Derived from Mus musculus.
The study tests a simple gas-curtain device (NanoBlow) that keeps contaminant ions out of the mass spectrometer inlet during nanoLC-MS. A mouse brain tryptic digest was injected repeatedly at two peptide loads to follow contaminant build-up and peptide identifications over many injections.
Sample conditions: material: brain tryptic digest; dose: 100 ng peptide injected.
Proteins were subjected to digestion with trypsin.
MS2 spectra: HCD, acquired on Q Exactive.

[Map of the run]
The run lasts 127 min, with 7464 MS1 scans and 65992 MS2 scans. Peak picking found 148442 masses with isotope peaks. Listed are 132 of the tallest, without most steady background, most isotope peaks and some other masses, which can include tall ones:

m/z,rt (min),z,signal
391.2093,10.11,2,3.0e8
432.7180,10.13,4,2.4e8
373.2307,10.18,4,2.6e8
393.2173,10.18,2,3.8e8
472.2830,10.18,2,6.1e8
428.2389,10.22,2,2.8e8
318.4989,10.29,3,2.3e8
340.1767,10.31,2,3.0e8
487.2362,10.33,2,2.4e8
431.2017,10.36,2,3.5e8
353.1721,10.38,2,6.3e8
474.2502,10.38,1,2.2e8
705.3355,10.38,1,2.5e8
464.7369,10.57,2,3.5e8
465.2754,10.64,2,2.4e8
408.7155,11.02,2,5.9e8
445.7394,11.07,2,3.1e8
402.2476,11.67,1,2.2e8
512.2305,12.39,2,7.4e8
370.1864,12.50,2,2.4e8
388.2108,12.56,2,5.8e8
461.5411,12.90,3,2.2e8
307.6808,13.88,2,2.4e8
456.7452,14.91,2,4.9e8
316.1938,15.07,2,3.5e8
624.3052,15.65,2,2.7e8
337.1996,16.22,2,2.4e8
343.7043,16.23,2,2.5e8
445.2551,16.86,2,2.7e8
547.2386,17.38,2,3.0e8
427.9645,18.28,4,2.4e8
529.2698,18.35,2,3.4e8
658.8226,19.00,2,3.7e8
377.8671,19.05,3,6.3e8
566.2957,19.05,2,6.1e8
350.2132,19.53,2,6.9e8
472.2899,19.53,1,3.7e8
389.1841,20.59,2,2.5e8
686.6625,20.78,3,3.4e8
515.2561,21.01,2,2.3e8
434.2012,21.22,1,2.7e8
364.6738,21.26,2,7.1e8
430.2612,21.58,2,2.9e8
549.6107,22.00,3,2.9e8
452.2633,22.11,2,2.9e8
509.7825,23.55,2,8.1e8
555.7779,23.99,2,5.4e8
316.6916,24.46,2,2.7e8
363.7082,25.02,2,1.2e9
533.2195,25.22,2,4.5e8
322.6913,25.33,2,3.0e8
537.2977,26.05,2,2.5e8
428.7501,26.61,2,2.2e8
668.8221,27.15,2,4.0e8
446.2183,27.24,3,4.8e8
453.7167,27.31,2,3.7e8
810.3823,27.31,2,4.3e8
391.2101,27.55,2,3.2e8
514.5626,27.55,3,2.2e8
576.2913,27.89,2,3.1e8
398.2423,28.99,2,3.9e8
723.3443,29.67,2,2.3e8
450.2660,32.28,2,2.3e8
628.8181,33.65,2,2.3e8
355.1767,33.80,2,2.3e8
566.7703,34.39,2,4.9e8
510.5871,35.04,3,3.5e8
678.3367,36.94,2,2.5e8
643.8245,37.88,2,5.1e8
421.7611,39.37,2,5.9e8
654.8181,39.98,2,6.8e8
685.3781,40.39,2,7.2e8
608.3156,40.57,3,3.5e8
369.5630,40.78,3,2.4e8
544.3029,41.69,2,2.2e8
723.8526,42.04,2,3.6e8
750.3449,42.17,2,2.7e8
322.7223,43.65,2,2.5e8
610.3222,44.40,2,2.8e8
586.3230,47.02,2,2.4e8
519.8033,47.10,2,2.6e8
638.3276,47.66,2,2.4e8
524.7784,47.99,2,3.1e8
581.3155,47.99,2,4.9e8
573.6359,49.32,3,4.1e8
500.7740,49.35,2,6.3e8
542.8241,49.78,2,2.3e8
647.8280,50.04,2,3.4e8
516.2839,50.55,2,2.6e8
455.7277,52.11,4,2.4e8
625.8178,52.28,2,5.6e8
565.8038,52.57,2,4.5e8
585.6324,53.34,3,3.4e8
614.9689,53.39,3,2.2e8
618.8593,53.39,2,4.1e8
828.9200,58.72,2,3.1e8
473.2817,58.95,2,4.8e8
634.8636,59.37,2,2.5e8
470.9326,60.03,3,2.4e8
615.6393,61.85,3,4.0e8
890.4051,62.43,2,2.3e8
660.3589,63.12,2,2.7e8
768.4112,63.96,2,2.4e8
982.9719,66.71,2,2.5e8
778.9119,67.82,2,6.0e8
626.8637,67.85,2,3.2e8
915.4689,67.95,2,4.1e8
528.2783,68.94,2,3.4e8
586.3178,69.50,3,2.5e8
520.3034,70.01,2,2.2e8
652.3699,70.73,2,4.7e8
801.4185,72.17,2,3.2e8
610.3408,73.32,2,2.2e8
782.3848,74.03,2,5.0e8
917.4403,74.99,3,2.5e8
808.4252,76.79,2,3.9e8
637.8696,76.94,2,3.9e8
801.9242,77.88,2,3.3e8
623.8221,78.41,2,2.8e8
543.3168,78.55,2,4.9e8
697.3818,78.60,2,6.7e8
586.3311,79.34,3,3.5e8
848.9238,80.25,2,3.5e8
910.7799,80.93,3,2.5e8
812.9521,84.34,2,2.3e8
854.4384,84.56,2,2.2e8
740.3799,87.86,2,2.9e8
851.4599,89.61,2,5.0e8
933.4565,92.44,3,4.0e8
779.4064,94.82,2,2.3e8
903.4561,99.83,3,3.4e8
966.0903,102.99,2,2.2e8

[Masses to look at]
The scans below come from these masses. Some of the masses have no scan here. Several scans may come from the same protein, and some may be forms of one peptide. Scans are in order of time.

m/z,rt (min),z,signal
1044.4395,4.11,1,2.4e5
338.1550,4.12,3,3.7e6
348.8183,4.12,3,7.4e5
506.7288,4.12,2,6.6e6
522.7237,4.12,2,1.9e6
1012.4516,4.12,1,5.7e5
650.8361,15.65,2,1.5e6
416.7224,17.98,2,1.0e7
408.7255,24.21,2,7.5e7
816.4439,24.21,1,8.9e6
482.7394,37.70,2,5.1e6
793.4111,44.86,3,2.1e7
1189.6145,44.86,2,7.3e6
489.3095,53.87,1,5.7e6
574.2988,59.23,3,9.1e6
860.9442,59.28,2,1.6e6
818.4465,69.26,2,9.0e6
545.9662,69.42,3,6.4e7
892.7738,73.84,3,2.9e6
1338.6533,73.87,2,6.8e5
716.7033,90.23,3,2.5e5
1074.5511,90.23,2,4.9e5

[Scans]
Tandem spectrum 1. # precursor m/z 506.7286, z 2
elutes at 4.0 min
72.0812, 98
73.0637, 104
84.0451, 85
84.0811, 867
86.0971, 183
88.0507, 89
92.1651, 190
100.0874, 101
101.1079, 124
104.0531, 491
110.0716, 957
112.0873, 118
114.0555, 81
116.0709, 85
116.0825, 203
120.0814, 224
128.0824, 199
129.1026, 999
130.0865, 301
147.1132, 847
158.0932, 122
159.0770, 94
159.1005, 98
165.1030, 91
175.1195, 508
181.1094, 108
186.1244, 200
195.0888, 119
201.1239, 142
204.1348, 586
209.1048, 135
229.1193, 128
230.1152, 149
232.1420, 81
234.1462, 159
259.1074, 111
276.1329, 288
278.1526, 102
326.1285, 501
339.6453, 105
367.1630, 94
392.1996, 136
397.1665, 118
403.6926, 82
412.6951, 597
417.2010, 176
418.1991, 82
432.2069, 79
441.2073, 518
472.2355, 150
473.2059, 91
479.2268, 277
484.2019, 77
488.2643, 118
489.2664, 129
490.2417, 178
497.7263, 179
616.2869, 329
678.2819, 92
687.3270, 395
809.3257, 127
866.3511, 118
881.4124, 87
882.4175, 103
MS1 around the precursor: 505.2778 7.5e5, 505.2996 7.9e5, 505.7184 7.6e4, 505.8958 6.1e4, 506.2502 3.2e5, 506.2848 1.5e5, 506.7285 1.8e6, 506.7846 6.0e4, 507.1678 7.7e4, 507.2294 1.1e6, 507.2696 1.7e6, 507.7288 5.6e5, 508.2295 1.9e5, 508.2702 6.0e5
Peptide call: MGHAHSGMGK
Match confidence: confident, 99%
Protein: Synapsin-1 (Syn1, O88935)
Labelled peaks:
m/z 129.1026: y1-H2O+
m/z 110.0716: imm H
m/z 84.0811: imm K-NH3
m/z 147.1132: y1+
m/z 412.6951: y8++
m/z 204.1348: y2+
m/z 441.2073: y9++
m/z 326.1285: b3+
m/z 104.0531: imm M
m/z 687.3270: y7+
m/z 616.2869: y6+
m/z 130.0865: y1-NH3+
m/z 479.2268: y5+
m/z 186.1244: y2-H2O+
m/z 497.7263: p-H2O++
m/z 392.1996: y4+
m/z 209.1048: internal HA
m/z 809.3257: b8+
m/z 101.1079: imm K
m/z 195.0888: internal GH
m/z 866.3511: b9+
m/z 397.1665: b4+
m/z 181.1094: internal HA-CO
m/z 339.6453: b7++
m/z 678.2819: b7+
m/z 881.4124: y9+
m/z 403.6926: y8-H2O++
m/z 432.2069: y9-H2O++

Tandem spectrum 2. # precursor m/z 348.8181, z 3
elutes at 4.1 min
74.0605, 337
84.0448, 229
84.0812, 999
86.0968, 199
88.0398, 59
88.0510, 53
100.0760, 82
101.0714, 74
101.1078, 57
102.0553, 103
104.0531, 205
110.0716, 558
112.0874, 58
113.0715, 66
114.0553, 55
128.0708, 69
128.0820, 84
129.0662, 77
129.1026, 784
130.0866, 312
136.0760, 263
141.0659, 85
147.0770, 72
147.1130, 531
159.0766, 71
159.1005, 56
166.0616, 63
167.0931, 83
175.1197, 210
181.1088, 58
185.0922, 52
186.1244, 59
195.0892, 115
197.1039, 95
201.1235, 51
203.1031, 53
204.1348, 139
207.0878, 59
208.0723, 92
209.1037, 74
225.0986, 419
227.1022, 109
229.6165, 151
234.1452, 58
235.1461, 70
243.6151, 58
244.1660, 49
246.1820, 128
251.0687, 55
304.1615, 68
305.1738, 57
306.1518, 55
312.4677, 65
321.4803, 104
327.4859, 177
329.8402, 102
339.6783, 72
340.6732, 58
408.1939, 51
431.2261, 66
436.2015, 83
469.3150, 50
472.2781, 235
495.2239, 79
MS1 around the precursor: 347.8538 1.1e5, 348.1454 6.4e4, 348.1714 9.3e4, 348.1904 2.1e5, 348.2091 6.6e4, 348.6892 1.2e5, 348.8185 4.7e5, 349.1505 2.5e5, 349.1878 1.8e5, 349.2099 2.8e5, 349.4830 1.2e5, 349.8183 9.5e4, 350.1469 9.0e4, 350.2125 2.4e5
Peptide call: M[Oxidation]GHAHSGM[Oxidation]GK
Match confidence: confident, 99%
Protein: Synapsin-1 (Syn1, O88935)
Labelled peaks:
m/z 84.0812: imm K-NH3
m/z 129.1026: y1-H2O+
m/z 110.0716: imm H
m/z 147.1130: y1+
m/z 74.0605: y1++
m/z 130.0866: y1-NH3+
m/z 104.0531: imm M
m/z 327.4859: p-CH4SO+++
m/z 204.1348: y2+
m/z 141.0659: b2-CH4SO+
m/z 495.2239: y5+
m/z 431.2261: y5-CH4SO+
m/z 207.0878: b4++
m/z 186.1244: y2-H2O+
m/z 101.1078: imm K
m/z 408.1939: y4+

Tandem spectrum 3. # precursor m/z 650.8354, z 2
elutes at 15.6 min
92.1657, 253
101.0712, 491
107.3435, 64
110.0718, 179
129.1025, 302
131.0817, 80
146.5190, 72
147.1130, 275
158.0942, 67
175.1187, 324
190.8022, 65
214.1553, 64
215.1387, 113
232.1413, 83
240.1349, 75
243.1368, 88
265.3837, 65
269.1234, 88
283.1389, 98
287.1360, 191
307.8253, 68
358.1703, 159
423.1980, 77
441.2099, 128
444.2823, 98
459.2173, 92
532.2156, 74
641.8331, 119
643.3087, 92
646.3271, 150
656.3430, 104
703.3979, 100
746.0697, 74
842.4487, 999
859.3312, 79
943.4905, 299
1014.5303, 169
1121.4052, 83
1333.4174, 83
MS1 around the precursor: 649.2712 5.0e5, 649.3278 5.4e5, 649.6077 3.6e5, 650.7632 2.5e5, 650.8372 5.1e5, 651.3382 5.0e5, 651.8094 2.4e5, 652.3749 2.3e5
Peptide call: ASQATPVTQGQGR
Match confidence: confident, 99%
Protein: Synapsin-1 (Syn1, O88935)
Labelled peaks:
m/z 842.4487: y8+
m/z 101.0712: imm Q
m/z 175.1187: y1+
m/z 943.4905: y9+
m/z 287.1360: b3+
m/z 1014.5303: y10+
m/z 358.1703: b4+
m/z 646.3271: y6+
m/z 441.2099: b5-H2O+
m/z 641.8331: p-H2O++
m/z 459.2173: b5+
m/z 269.1234: b3-H2O+
m/z 232.1413: y2+
m/z 131.0817: a2+
m/z 158.0942: y1-NH3+

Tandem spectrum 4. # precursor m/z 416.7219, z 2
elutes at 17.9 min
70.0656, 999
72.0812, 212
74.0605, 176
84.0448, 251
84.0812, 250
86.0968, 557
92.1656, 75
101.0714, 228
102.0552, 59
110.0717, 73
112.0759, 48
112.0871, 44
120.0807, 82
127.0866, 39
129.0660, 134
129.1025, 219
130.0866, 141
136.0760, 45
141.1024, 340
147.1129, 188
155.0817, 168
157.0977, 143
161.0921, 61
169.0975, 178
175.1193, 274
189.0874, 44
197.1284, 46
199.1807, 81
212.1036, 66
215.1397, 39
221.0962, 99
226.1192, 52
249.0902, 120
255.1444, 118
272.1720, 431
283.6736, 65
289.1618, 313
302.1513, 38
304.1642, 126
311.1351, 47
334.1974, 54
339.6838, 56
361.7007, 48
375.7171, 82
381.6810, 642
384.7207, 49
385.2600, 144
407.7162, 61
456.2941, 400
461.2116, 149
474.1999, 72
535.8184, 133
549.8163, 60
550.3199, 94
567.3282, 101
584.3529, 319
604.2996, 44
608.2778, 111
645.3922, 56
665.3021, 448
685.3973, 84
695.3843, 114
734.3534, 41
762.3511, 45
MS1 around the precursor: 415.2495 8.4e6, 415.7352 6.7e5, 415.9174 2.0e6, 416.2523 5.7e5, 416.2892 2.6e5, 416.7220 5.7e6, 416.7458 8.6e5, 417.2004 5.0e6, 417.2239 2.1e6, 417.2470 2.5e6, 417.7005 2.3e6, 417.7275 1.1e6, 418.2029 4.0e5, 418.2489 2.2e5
Peptide call: M[Oxidation]TQALPR
Match confidence: confident, 99%
Protein: Synapsin-1 (Syn1, O88935)
Labelled peaks:
m/z 70.0656: imm P
m/z 86.0968: imm L/I
m/z 272.1720: y2+
m/z 456.2941: y4+
m/z 584.3529: y5+
m/z 175.1193: y1+
m/z 84.0448: imm Q-NH3
m/z 101.0714: imm Q
m/z 74.0605: imm T
m/z 385.2600: y3+
m/z 249.0902: b2+
m/z 255.1444: y2-NH3+
m/z 567.3282: y5-NH3+
m/z 221.0962: a2+
m/z 685.3973: y6+
m/z 407.7162: p-H2O++
m/z 334.1974: y6-H2O++
m/z 384.7207: p-CH4SO++
m/z 112.0871: imm R-NH3
Likely also present: APGFGDNR, 2+, precursor 417.20. Ions: b2+ 169.0975, b3+ 226.1192, y2+ 289.1618, y4+ 461.2116, y5+ 608.2778, y6+ 665.3021, y7+ 762.3511

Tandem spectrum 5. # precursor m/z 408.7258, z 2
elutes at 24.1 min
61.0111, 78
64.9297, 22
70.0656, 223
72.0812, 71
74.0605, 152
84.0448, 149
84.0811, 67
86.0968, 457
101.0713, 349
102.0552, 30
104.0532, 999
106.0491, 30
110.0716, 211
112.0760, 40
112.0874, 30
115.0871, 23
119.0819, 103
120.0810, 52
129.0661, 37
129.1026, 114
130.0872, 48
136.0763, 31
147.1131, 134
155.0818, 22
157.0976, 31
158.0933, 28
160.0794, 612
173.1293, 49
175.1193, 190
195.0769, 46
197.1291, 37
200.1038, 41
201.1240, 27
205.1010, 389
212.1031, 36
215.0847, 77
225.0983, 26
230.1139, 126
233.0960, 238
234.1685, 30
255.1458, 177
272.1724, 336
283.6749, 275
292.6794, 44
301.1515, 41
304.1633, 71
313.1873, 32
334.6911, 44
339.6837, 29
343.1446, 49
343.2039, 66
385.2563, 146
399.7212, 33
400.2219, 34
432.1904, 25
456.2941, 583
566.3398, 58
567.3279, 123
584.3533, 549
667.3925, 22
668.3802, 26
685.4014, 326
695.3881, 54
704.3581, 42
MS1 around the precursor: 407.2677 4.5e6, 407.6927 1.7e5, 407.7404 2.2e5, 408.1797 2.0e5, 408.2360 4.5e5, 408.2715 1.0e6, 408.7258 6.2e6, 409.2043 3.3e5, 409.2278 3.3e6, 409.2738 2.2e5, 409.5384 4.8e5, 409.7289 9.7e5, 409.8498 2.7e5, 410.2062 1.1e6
Relative to scan 4, the neutral mass is about 15.99 Da lighter. Recurring here: scan 4's y1+, y2+, y3+, y4+, y5+ and y6+. Shifted by that mass: that scan's b2+ to 233.0960.
Peptide call: MTQALPR
Match confidence: confident, 99%
Protein: Synapsin-1 (Syn1, O88935)
Labelled peaks:
m/z 104.0532: imm M
m/z 456.2941: y4+
m/z 584.3533: y5+
m/z 86.0968: imm L/I
m/z 205.1010: a2+
m/z 101.0713: imm Q
m/z 272.1724: y2+
m/z 685.4014: y6+
m/z 233.0960: b2+
m/z 70.0656: imm P
m/z 175.1193: y1+
m/z 255.1458: y2-NH3+
m/z 74.0605: imm T
m/z 84.0448: imm Q-NH3
m/z 385.2563: y3+
m/z 230.1139: internal TQ
m/z 567.3279: y5-NH3+
m/z 215.0847: b2-H2O+
m/z 343.2039: y6++
m/z 343.1446: b3-H2O+
m/z 292.6794: y5++
m/z 334.6911: y6-NH3++
m/z 301.1515: internal TQA
m/z 200.1038: internal QA
m/z 212.1031: internal TQ-H2O
m/z 400.2219: p-H2O++ iso1
m/z 399.7212: p-H2O++
m/z 313.1873: internal QAL
m/z 112.0874: imm R-NH3
m/z 158.0933: y1-NH3+
m/z 668.3802: y6-NH3+
m/z 432.1904: b4+
m/z 667.3925: y6-H2O+

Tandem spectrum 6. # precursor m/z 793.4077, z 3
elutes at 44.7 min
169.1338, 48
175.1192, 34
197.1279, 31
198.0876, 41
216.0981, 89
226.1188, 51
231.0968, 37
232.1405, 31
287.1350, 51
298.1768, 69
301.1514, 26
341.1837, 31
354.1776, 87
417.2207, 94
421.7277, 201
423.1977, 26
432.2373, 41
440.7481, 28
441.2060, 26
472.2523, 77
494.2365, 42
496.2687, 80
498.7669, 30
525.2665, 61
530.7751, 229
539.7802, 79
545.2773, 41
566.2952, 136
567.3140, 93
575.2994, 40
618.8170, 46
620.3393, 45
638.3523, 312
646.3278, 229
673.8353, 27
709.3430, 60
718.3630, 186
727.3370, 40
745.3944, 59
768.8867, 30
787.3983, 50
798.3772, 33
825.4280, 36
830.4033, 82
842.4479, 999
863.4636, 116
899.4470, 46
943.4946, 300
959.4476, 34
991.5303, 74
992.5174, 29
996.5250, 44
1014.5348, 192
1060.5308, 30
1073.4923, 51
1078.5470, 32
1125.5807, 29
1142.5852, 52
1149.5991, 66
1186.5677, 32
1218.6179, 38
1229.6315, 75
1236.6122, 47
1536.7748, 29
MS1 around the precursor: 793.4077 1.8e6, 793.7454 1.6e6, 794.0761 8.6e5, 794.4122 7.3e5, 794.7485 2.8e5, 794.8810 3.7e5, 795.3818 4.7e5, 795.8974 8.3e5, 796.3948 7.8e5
Compared with scan 3, the neutral mass is about 1077.55 Da heavier. The peaks in common include scan 3's y1+, y2+, y6+, y8+, y9+ and y10+. Shifted by that mass: scan 3's b5+ to 1536.7748 (b16+ here).
Peptide call: LPSPTAAPQQSASQATPVTQGQGR
Match confidence: fairly confident, 95%
Protein: Synapsin-1 (Syn1, O88935)
Labelled peaks:
m/z 842.4479: y8+
m/z 638.3523: b7+
m/z 943.4946: y9+
m/z 646.3278: y6+
m/z 421.7277: y8++
m/z 1014.5348: y10+
m/z 566.2952: internal PTAAPQ
m/z 863.4636: b9+
m/z 417.2207: y4+
m/z 567.3140: b6+
m/z 216.0981: internal QS
m/z 354.1776: internal PQQ
m/z 472.2523: y9++
m/z 1229.6315: y12+
m/z 991.5303: b10+
m/z 298.1768: b3+
m/z 1149.5991: b12+
m/z 525.2665: internal PSPTAA
m/z 745.3944: y7+
m/z 1142.5852: y11+
m/z 226.1188: internal PQ
m/z 287.1350: internal QSA
m/z 787.3983: p-H2O+++
m/z 169.1338: internal PV-CO
m/z 1236.6122: b13+
m/z 620.3393: b7-H2O+
m/z 996.5250: y10-H2O+
m/z 545.2773: y5+
m/z 198.0876: internal QS-H2O
m/z 1218.6179: b13-H2O+
m/z 825.4280: y8-NH3+
m/z 175.1192: y1+
m/z 1078.5470: b11+
m/z 232.1405: y2+
m/z 197.1279: internal PV
m/z 341.1837: internal PTAA
m/z 498.7669: y10-H2O++
m/z 1536.7748: b16+
m/z 441.2060: internal PQQS
m/z 301.1514: internal QAT

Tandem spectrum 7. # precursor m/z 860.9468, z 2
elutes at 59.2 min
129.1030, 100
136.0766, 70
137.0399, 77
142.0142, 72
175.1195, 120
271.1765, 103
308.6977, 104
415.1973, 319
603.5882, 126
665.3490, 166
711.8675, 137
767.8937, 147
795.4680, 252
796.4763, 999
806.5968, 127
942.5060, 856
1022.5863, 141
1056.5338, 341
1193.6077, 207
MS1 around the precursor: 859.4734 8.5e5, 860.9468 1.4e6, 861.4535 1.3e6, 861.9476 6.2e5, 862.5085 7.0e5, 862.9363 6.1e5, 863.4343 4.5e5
Peptide call: WIDIHNPATNEVVGR
Match confidence: fairly confident, 90%
Protein: Methylmalonate-semialdehyde/malonate-semialdehyde dehydrogenase [acylating], mitochondrial (Aldh6a1, Q9EQ20)
Labelled peaks:
m/z 942.5060: y9+
m/z 1056.5338: y10+
m/z 415.1973: b3+
m/z 1193.6077: y11+
m/z 665.3490: b5+
m/z 767.8937: y14++
m/z 175.1195: y1+

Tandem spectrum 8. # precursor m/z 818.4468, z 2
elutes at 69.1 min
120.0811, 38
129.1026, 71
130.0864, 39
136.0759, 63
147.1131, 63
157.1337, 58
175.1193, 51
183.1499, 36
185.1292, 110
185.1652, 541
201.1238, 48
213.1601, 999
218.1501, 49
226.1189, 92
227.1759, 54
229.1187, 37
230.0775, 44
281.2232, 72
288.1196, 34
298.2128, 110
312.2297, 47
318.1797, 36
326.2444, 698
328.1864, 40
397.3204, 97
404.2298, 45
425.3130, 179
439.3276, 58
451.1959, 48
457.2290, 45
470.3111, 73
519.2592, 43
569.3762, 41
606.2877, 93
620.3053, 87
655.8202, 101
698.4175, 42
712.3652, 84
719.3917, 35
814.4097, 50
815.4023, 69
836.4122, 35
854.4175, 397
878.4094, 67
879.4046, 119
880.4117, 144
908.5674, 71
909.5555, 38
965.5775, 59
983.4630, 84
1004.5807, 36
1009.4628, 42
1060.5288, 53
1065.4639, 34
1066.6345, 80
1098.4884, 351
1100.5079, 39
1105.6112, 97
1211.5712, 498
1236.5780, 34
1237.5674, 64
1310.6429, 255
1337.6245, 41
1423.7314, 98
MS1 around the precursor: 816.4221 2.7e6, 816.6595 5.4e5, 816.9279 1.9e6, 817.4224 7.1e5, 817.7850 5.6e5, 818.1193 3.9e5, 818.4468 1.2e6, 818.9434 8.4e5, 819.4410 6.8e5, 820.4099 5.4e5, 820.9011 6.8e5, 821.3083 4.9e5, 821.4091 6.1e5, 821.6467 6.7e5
Peptide call: VLLVIDEPHTDWAK
Match confidence: confident, 99%
Protein: Synapsin-1 (Syn1, O88935)
Labelled peaks:
m/z 213.1601: b2+
m/z 326.2444: b3+
m/z 185.1652: a2+
m/z 1211.5712: y10+
m/z 854.4175: y7+
m/z 1098.4884: y9+
m/z 1310.6429: y11+
m/z 425.3130: b4+
m/z 655.8202: y11++
m/z 1423.7314: y12+
m/z 397.3204: a4+
m/z 606.2877: y10++
m/z 620.3053: y5+
m/z 712.3652: y12++
m/z 983.4630: y8+
m/z 129.1026: y1-H2O+
m/z 147.1131: y1+
m/z 439.3276: internal LLVI
m/z 227.1759: internal LL
m/z 218.1501: y2+
m/z 201.1238: y2-NH3+
m/z 451.1959: internal PHTD
m/z 404.2298: y3+
m/z 457.2290: internal VIDE
m/z 519.2592: y4+
m/z 328.1864: internal VID
m/z 130.0864: y1-NH3+
m/z 229.1187: internal ID
m/z 836.4122: y7-H2O+

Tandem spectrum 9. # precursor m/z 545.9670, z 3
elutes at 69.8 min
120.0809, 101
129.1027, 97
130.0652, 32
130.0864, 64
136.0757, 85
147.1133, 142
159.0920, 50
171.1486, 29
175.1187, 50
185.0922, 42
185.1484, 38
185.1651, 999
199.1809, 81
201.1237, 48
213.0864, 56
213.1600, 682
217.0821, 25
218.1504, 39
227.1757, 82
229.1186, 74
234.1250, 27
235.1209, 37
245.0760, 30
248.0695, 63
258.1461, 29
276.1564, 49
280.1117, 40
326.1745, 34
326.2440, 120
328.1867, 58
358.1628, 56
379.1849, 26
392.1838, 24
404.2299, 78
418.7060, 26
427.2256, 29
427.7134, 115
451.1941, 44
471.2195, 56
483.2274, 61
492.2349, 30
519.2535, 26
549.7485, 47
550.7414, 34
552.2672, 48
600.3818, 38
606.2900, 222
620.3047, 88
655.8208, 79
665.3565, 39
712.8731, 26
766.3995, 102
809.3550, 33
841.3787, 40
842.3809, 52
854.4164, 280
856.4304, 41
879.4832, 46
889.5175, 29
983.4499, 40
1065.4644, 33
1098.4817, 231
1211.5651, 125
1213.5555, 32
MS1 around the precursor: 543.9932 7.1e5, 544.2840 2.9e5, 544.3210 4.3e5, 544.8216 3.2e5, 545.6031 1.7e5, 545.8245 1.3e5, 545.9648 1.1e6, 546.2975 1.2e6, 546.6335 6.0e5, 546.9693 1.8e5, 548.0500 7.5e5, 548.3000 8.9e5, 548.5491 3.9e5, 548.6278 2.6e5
Same neutral mass as scan 8, in a different charge state. The peaks in common include scan 8's y4+, y5+, y7+, y8+, y9+, y10+, y10++ and y11++.
Peptide call: VLLVIDEPHTDWAK
Match confidence: confident, 99%
Protein: Synapsin-1 (Syn1, O88935)
Labelled peaks:
m/z 185.1651: a2+
m/z 213.1600: b2+
m/z 854.4164: y7+
m/z 1098.4817: y9+
m/z 606.2900: y10++
m/z 147.1133: y1+
m/z 1211.5651: y10+
m/z 326.2440: b3+
m/z 427.7134: y7++
m/z 129.1027: y1-H2O+
m/z 620.3047: y5+
m/z 227.1757: internal LL
m/z 199.1809: internal LL-CO
m/z 655.8208: y11++
m/z 404.2299: y3+
m/z 229.1186: internal ID
m/z 130.0864: y1-NH3+
m/z 483.2274: y8-H2O++
m/z 328.1867: internal VID
m/z 358.1628: internal IDE
m/z 159.0920: imm W
m/z 201.1237: y2-NH3+
m/z 549.7485: y9++
m/z 451.1941: internal PHTD
m/z 983.4499: y8+
m/z 218.1504: y2+
m/z 235.1209: internal PH
m/z 492.2349: y8++
m/z 245.0760: internal DE
m/z 418.7060: y7-H2O++
m/z 519.2535: y4+
m/z 379.1849: y6++
m/z 217.0821: internal TD

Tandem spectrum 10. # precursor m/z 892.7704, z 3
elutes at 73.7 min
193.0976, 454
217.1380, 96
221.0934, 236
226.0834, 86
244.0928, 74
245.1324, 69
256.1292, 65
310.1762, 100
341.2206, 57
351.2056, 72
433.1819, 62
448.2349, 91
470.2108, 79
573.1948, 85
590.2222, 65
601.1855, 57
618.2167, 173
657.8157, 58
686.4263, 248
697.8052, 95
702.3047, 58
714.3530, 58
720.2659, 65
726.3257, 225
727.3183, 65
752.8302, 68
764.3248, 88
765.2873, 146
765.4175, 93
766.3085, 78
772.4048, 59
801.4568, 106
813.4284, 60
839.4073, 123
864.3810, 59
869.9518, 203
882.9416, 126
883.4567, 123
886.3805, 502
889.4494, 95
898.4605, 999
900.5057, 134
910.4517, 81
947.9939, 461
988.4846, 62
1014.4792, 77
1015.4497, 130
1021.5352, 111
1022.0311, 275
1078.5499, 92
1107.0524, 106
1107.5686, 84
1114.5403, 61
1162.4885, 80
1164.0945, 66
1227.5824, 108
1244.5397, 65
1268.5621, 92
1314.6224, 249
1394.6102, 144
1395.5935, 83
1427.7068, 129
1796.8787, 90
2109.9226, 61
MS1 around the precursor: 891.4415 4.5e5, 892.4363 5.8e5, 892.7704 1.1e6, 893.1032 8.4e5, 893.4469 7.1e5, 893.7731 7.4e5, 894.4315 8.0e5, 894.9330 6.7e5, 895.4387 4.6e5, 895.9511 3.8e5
Peptide call: GYENGNFVGPTIISNVKPSMTC[Carbamidomethyl]YK
Match confidence: confident, 99%
Protein: Methylmalonate-semialdehyde/malonate-semialdehyde dehydrogenase [acylating], mitochondrial (Aldh6a1, Q9EQ20)
Labelled peaks:
m/z 898.4605: y16++
m/z 886.3805: y7+
m/z 947.9939: y17++
m/z 193.0976: a2+
m/z 1314.6224: y11+
m/z 221.0934: b2+
m/z 869.9518: y15++
m/z 618.2167: b6-NH3+
m/z 765.2873: b7-NH3+
m/z 1427.7068: y12+
m/z 1021.5352: y18++
m/z 1227.5824: y10+
m/z 1107.0524: y20++
m/z 310.1762: y2+
m/z 889.4494: y16-H2O++
m/z 1078.5499: y19++
m/z 226.0834: internal EN-H2O
m/z 470.2108: y3+
m/z 1014.4792: y8+
m/z 244.0928: internal EN
m/z 1164.0945: y21++
m/z 256.1292: internal GPT
m/z 433.1819: internal NGNF
m/z 657.8157: y11++
m/z 714.3530: y12++
m/z 702.3047: y5+

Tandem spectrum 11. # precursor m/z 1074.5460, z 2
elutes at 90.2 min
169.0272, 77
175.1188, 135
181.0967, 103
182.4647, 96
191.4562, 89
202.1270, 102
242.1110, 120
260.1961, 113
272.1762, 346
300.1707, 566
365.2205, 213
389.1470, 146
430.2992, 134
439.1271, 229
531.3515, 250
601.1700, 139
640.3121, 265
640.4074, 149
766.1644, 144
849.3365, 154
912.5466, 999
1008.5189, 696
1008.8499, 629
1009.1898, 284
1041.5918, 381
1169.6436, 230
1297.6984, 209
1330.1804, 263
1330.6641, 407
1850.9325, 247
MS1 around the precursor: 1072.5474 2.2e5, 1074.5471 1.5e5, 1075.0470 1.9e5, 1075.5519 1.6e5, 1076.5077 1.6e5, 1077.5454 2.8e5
Peptide call: LWYC[Carbamidomethyl]DLQQEPNGITGILK
Match confidence: fairly confident, 90%
Protein: Prolyl endopeptidase (Prep, Q9QUR6)
Labelled peaks:
m/z 912.5466: y9+
m/z 300.1707: b2+
m/z 1041.5918: y10+
m/z 272.1762: a2+
m/z 531.3515: y5+
m/z 1169.6436: y11+
m/z 439.1271: internal YC[Carbamidomethyl]D
m/z 1297.6984: y12+
m/z 389.1470: internal C[Carbamidomethyl]DL
m/z 430.2992: y4+
m/z 260.1961: y2+

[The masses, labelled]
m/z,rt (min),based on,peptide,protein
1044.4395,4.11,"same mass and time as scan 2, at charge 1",M[Oxidation]GHAHSGM[Oxidation]GK,Syn1
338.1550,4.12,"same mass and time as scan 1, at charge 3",MGHAHSGMGK,Syn1
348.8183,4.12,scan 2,M[Oxidation]GHAHSGM[Oxidation]GK,Syn1
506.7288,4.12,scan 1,MGHAHSGMGK,Syn1
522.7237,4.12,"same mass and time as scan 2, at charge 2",M[Oxidation]GHAHSGM[Oxidation]GK,Syn1
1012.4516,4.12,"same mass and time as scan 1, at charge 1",MGHAHSGMGK,Syn1
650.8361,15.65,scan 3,ASQATPVTQGQGR,Syn1
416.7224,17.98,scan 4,M[Oxidation]TQALPR,Syn1
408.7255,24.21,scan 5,MTQALPR,Syn1
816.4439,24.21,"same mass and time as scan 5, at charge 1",MTQALPR,Syn1
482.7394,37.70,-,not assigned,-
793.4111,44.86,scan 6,LPSPTAAPQQSASQATPVTQGQGR,Syn1
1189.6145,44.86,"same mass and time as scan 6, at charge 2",LPSPTAAPQQSASQATPVTQGQGR,Syn1
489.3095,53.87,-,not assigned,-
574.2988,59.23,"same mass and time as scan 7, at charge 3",WIDIHNPATNEVVGR,Aldh6a1
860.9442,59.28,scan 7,WIDIHNPATNEVVGR,Aldh6a1
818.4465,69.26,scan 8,VLLVIDEPHTDWAK,Syn1
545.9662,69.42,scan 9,VLLVIDEPHTDWAK,Syn1
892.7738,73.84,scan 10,GYENGNFVGPTIISNVKPSMTC[Carbamidomethyl]YK,Aldh6a1
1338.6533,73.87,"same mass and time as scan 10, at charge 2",GYENGNFVGPTIISNVKPSMTC[Carbamidomethyl]YK,Aldh6a1
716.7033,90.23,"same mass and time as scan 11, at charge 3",LWYC[Carbamidomethyl]DLQQEPNGITGILK,Prep
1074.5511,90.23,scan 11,LWYC[Carbamidomethyl]DLQQEPNGITGILK,Prep

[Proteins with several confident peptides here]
- Scans 1, 2, 3, 4, 5, 6, 8 and 9: 5 peptides of Synapsin-1 (Syn1, O88935). These scans cover residues 115-128, 270-279, 414-420 and 508-531 of its 706 residues.
- Scans 7 and 10: 2 peptides of Methylmalonate-semialdehyde/malonate-semialdehyde dehydrogenase [acylating], mitochondrial (Aldh6a1, Q9EQ20). These scans cover residues 56-70 and 392-415 of its 535 residues.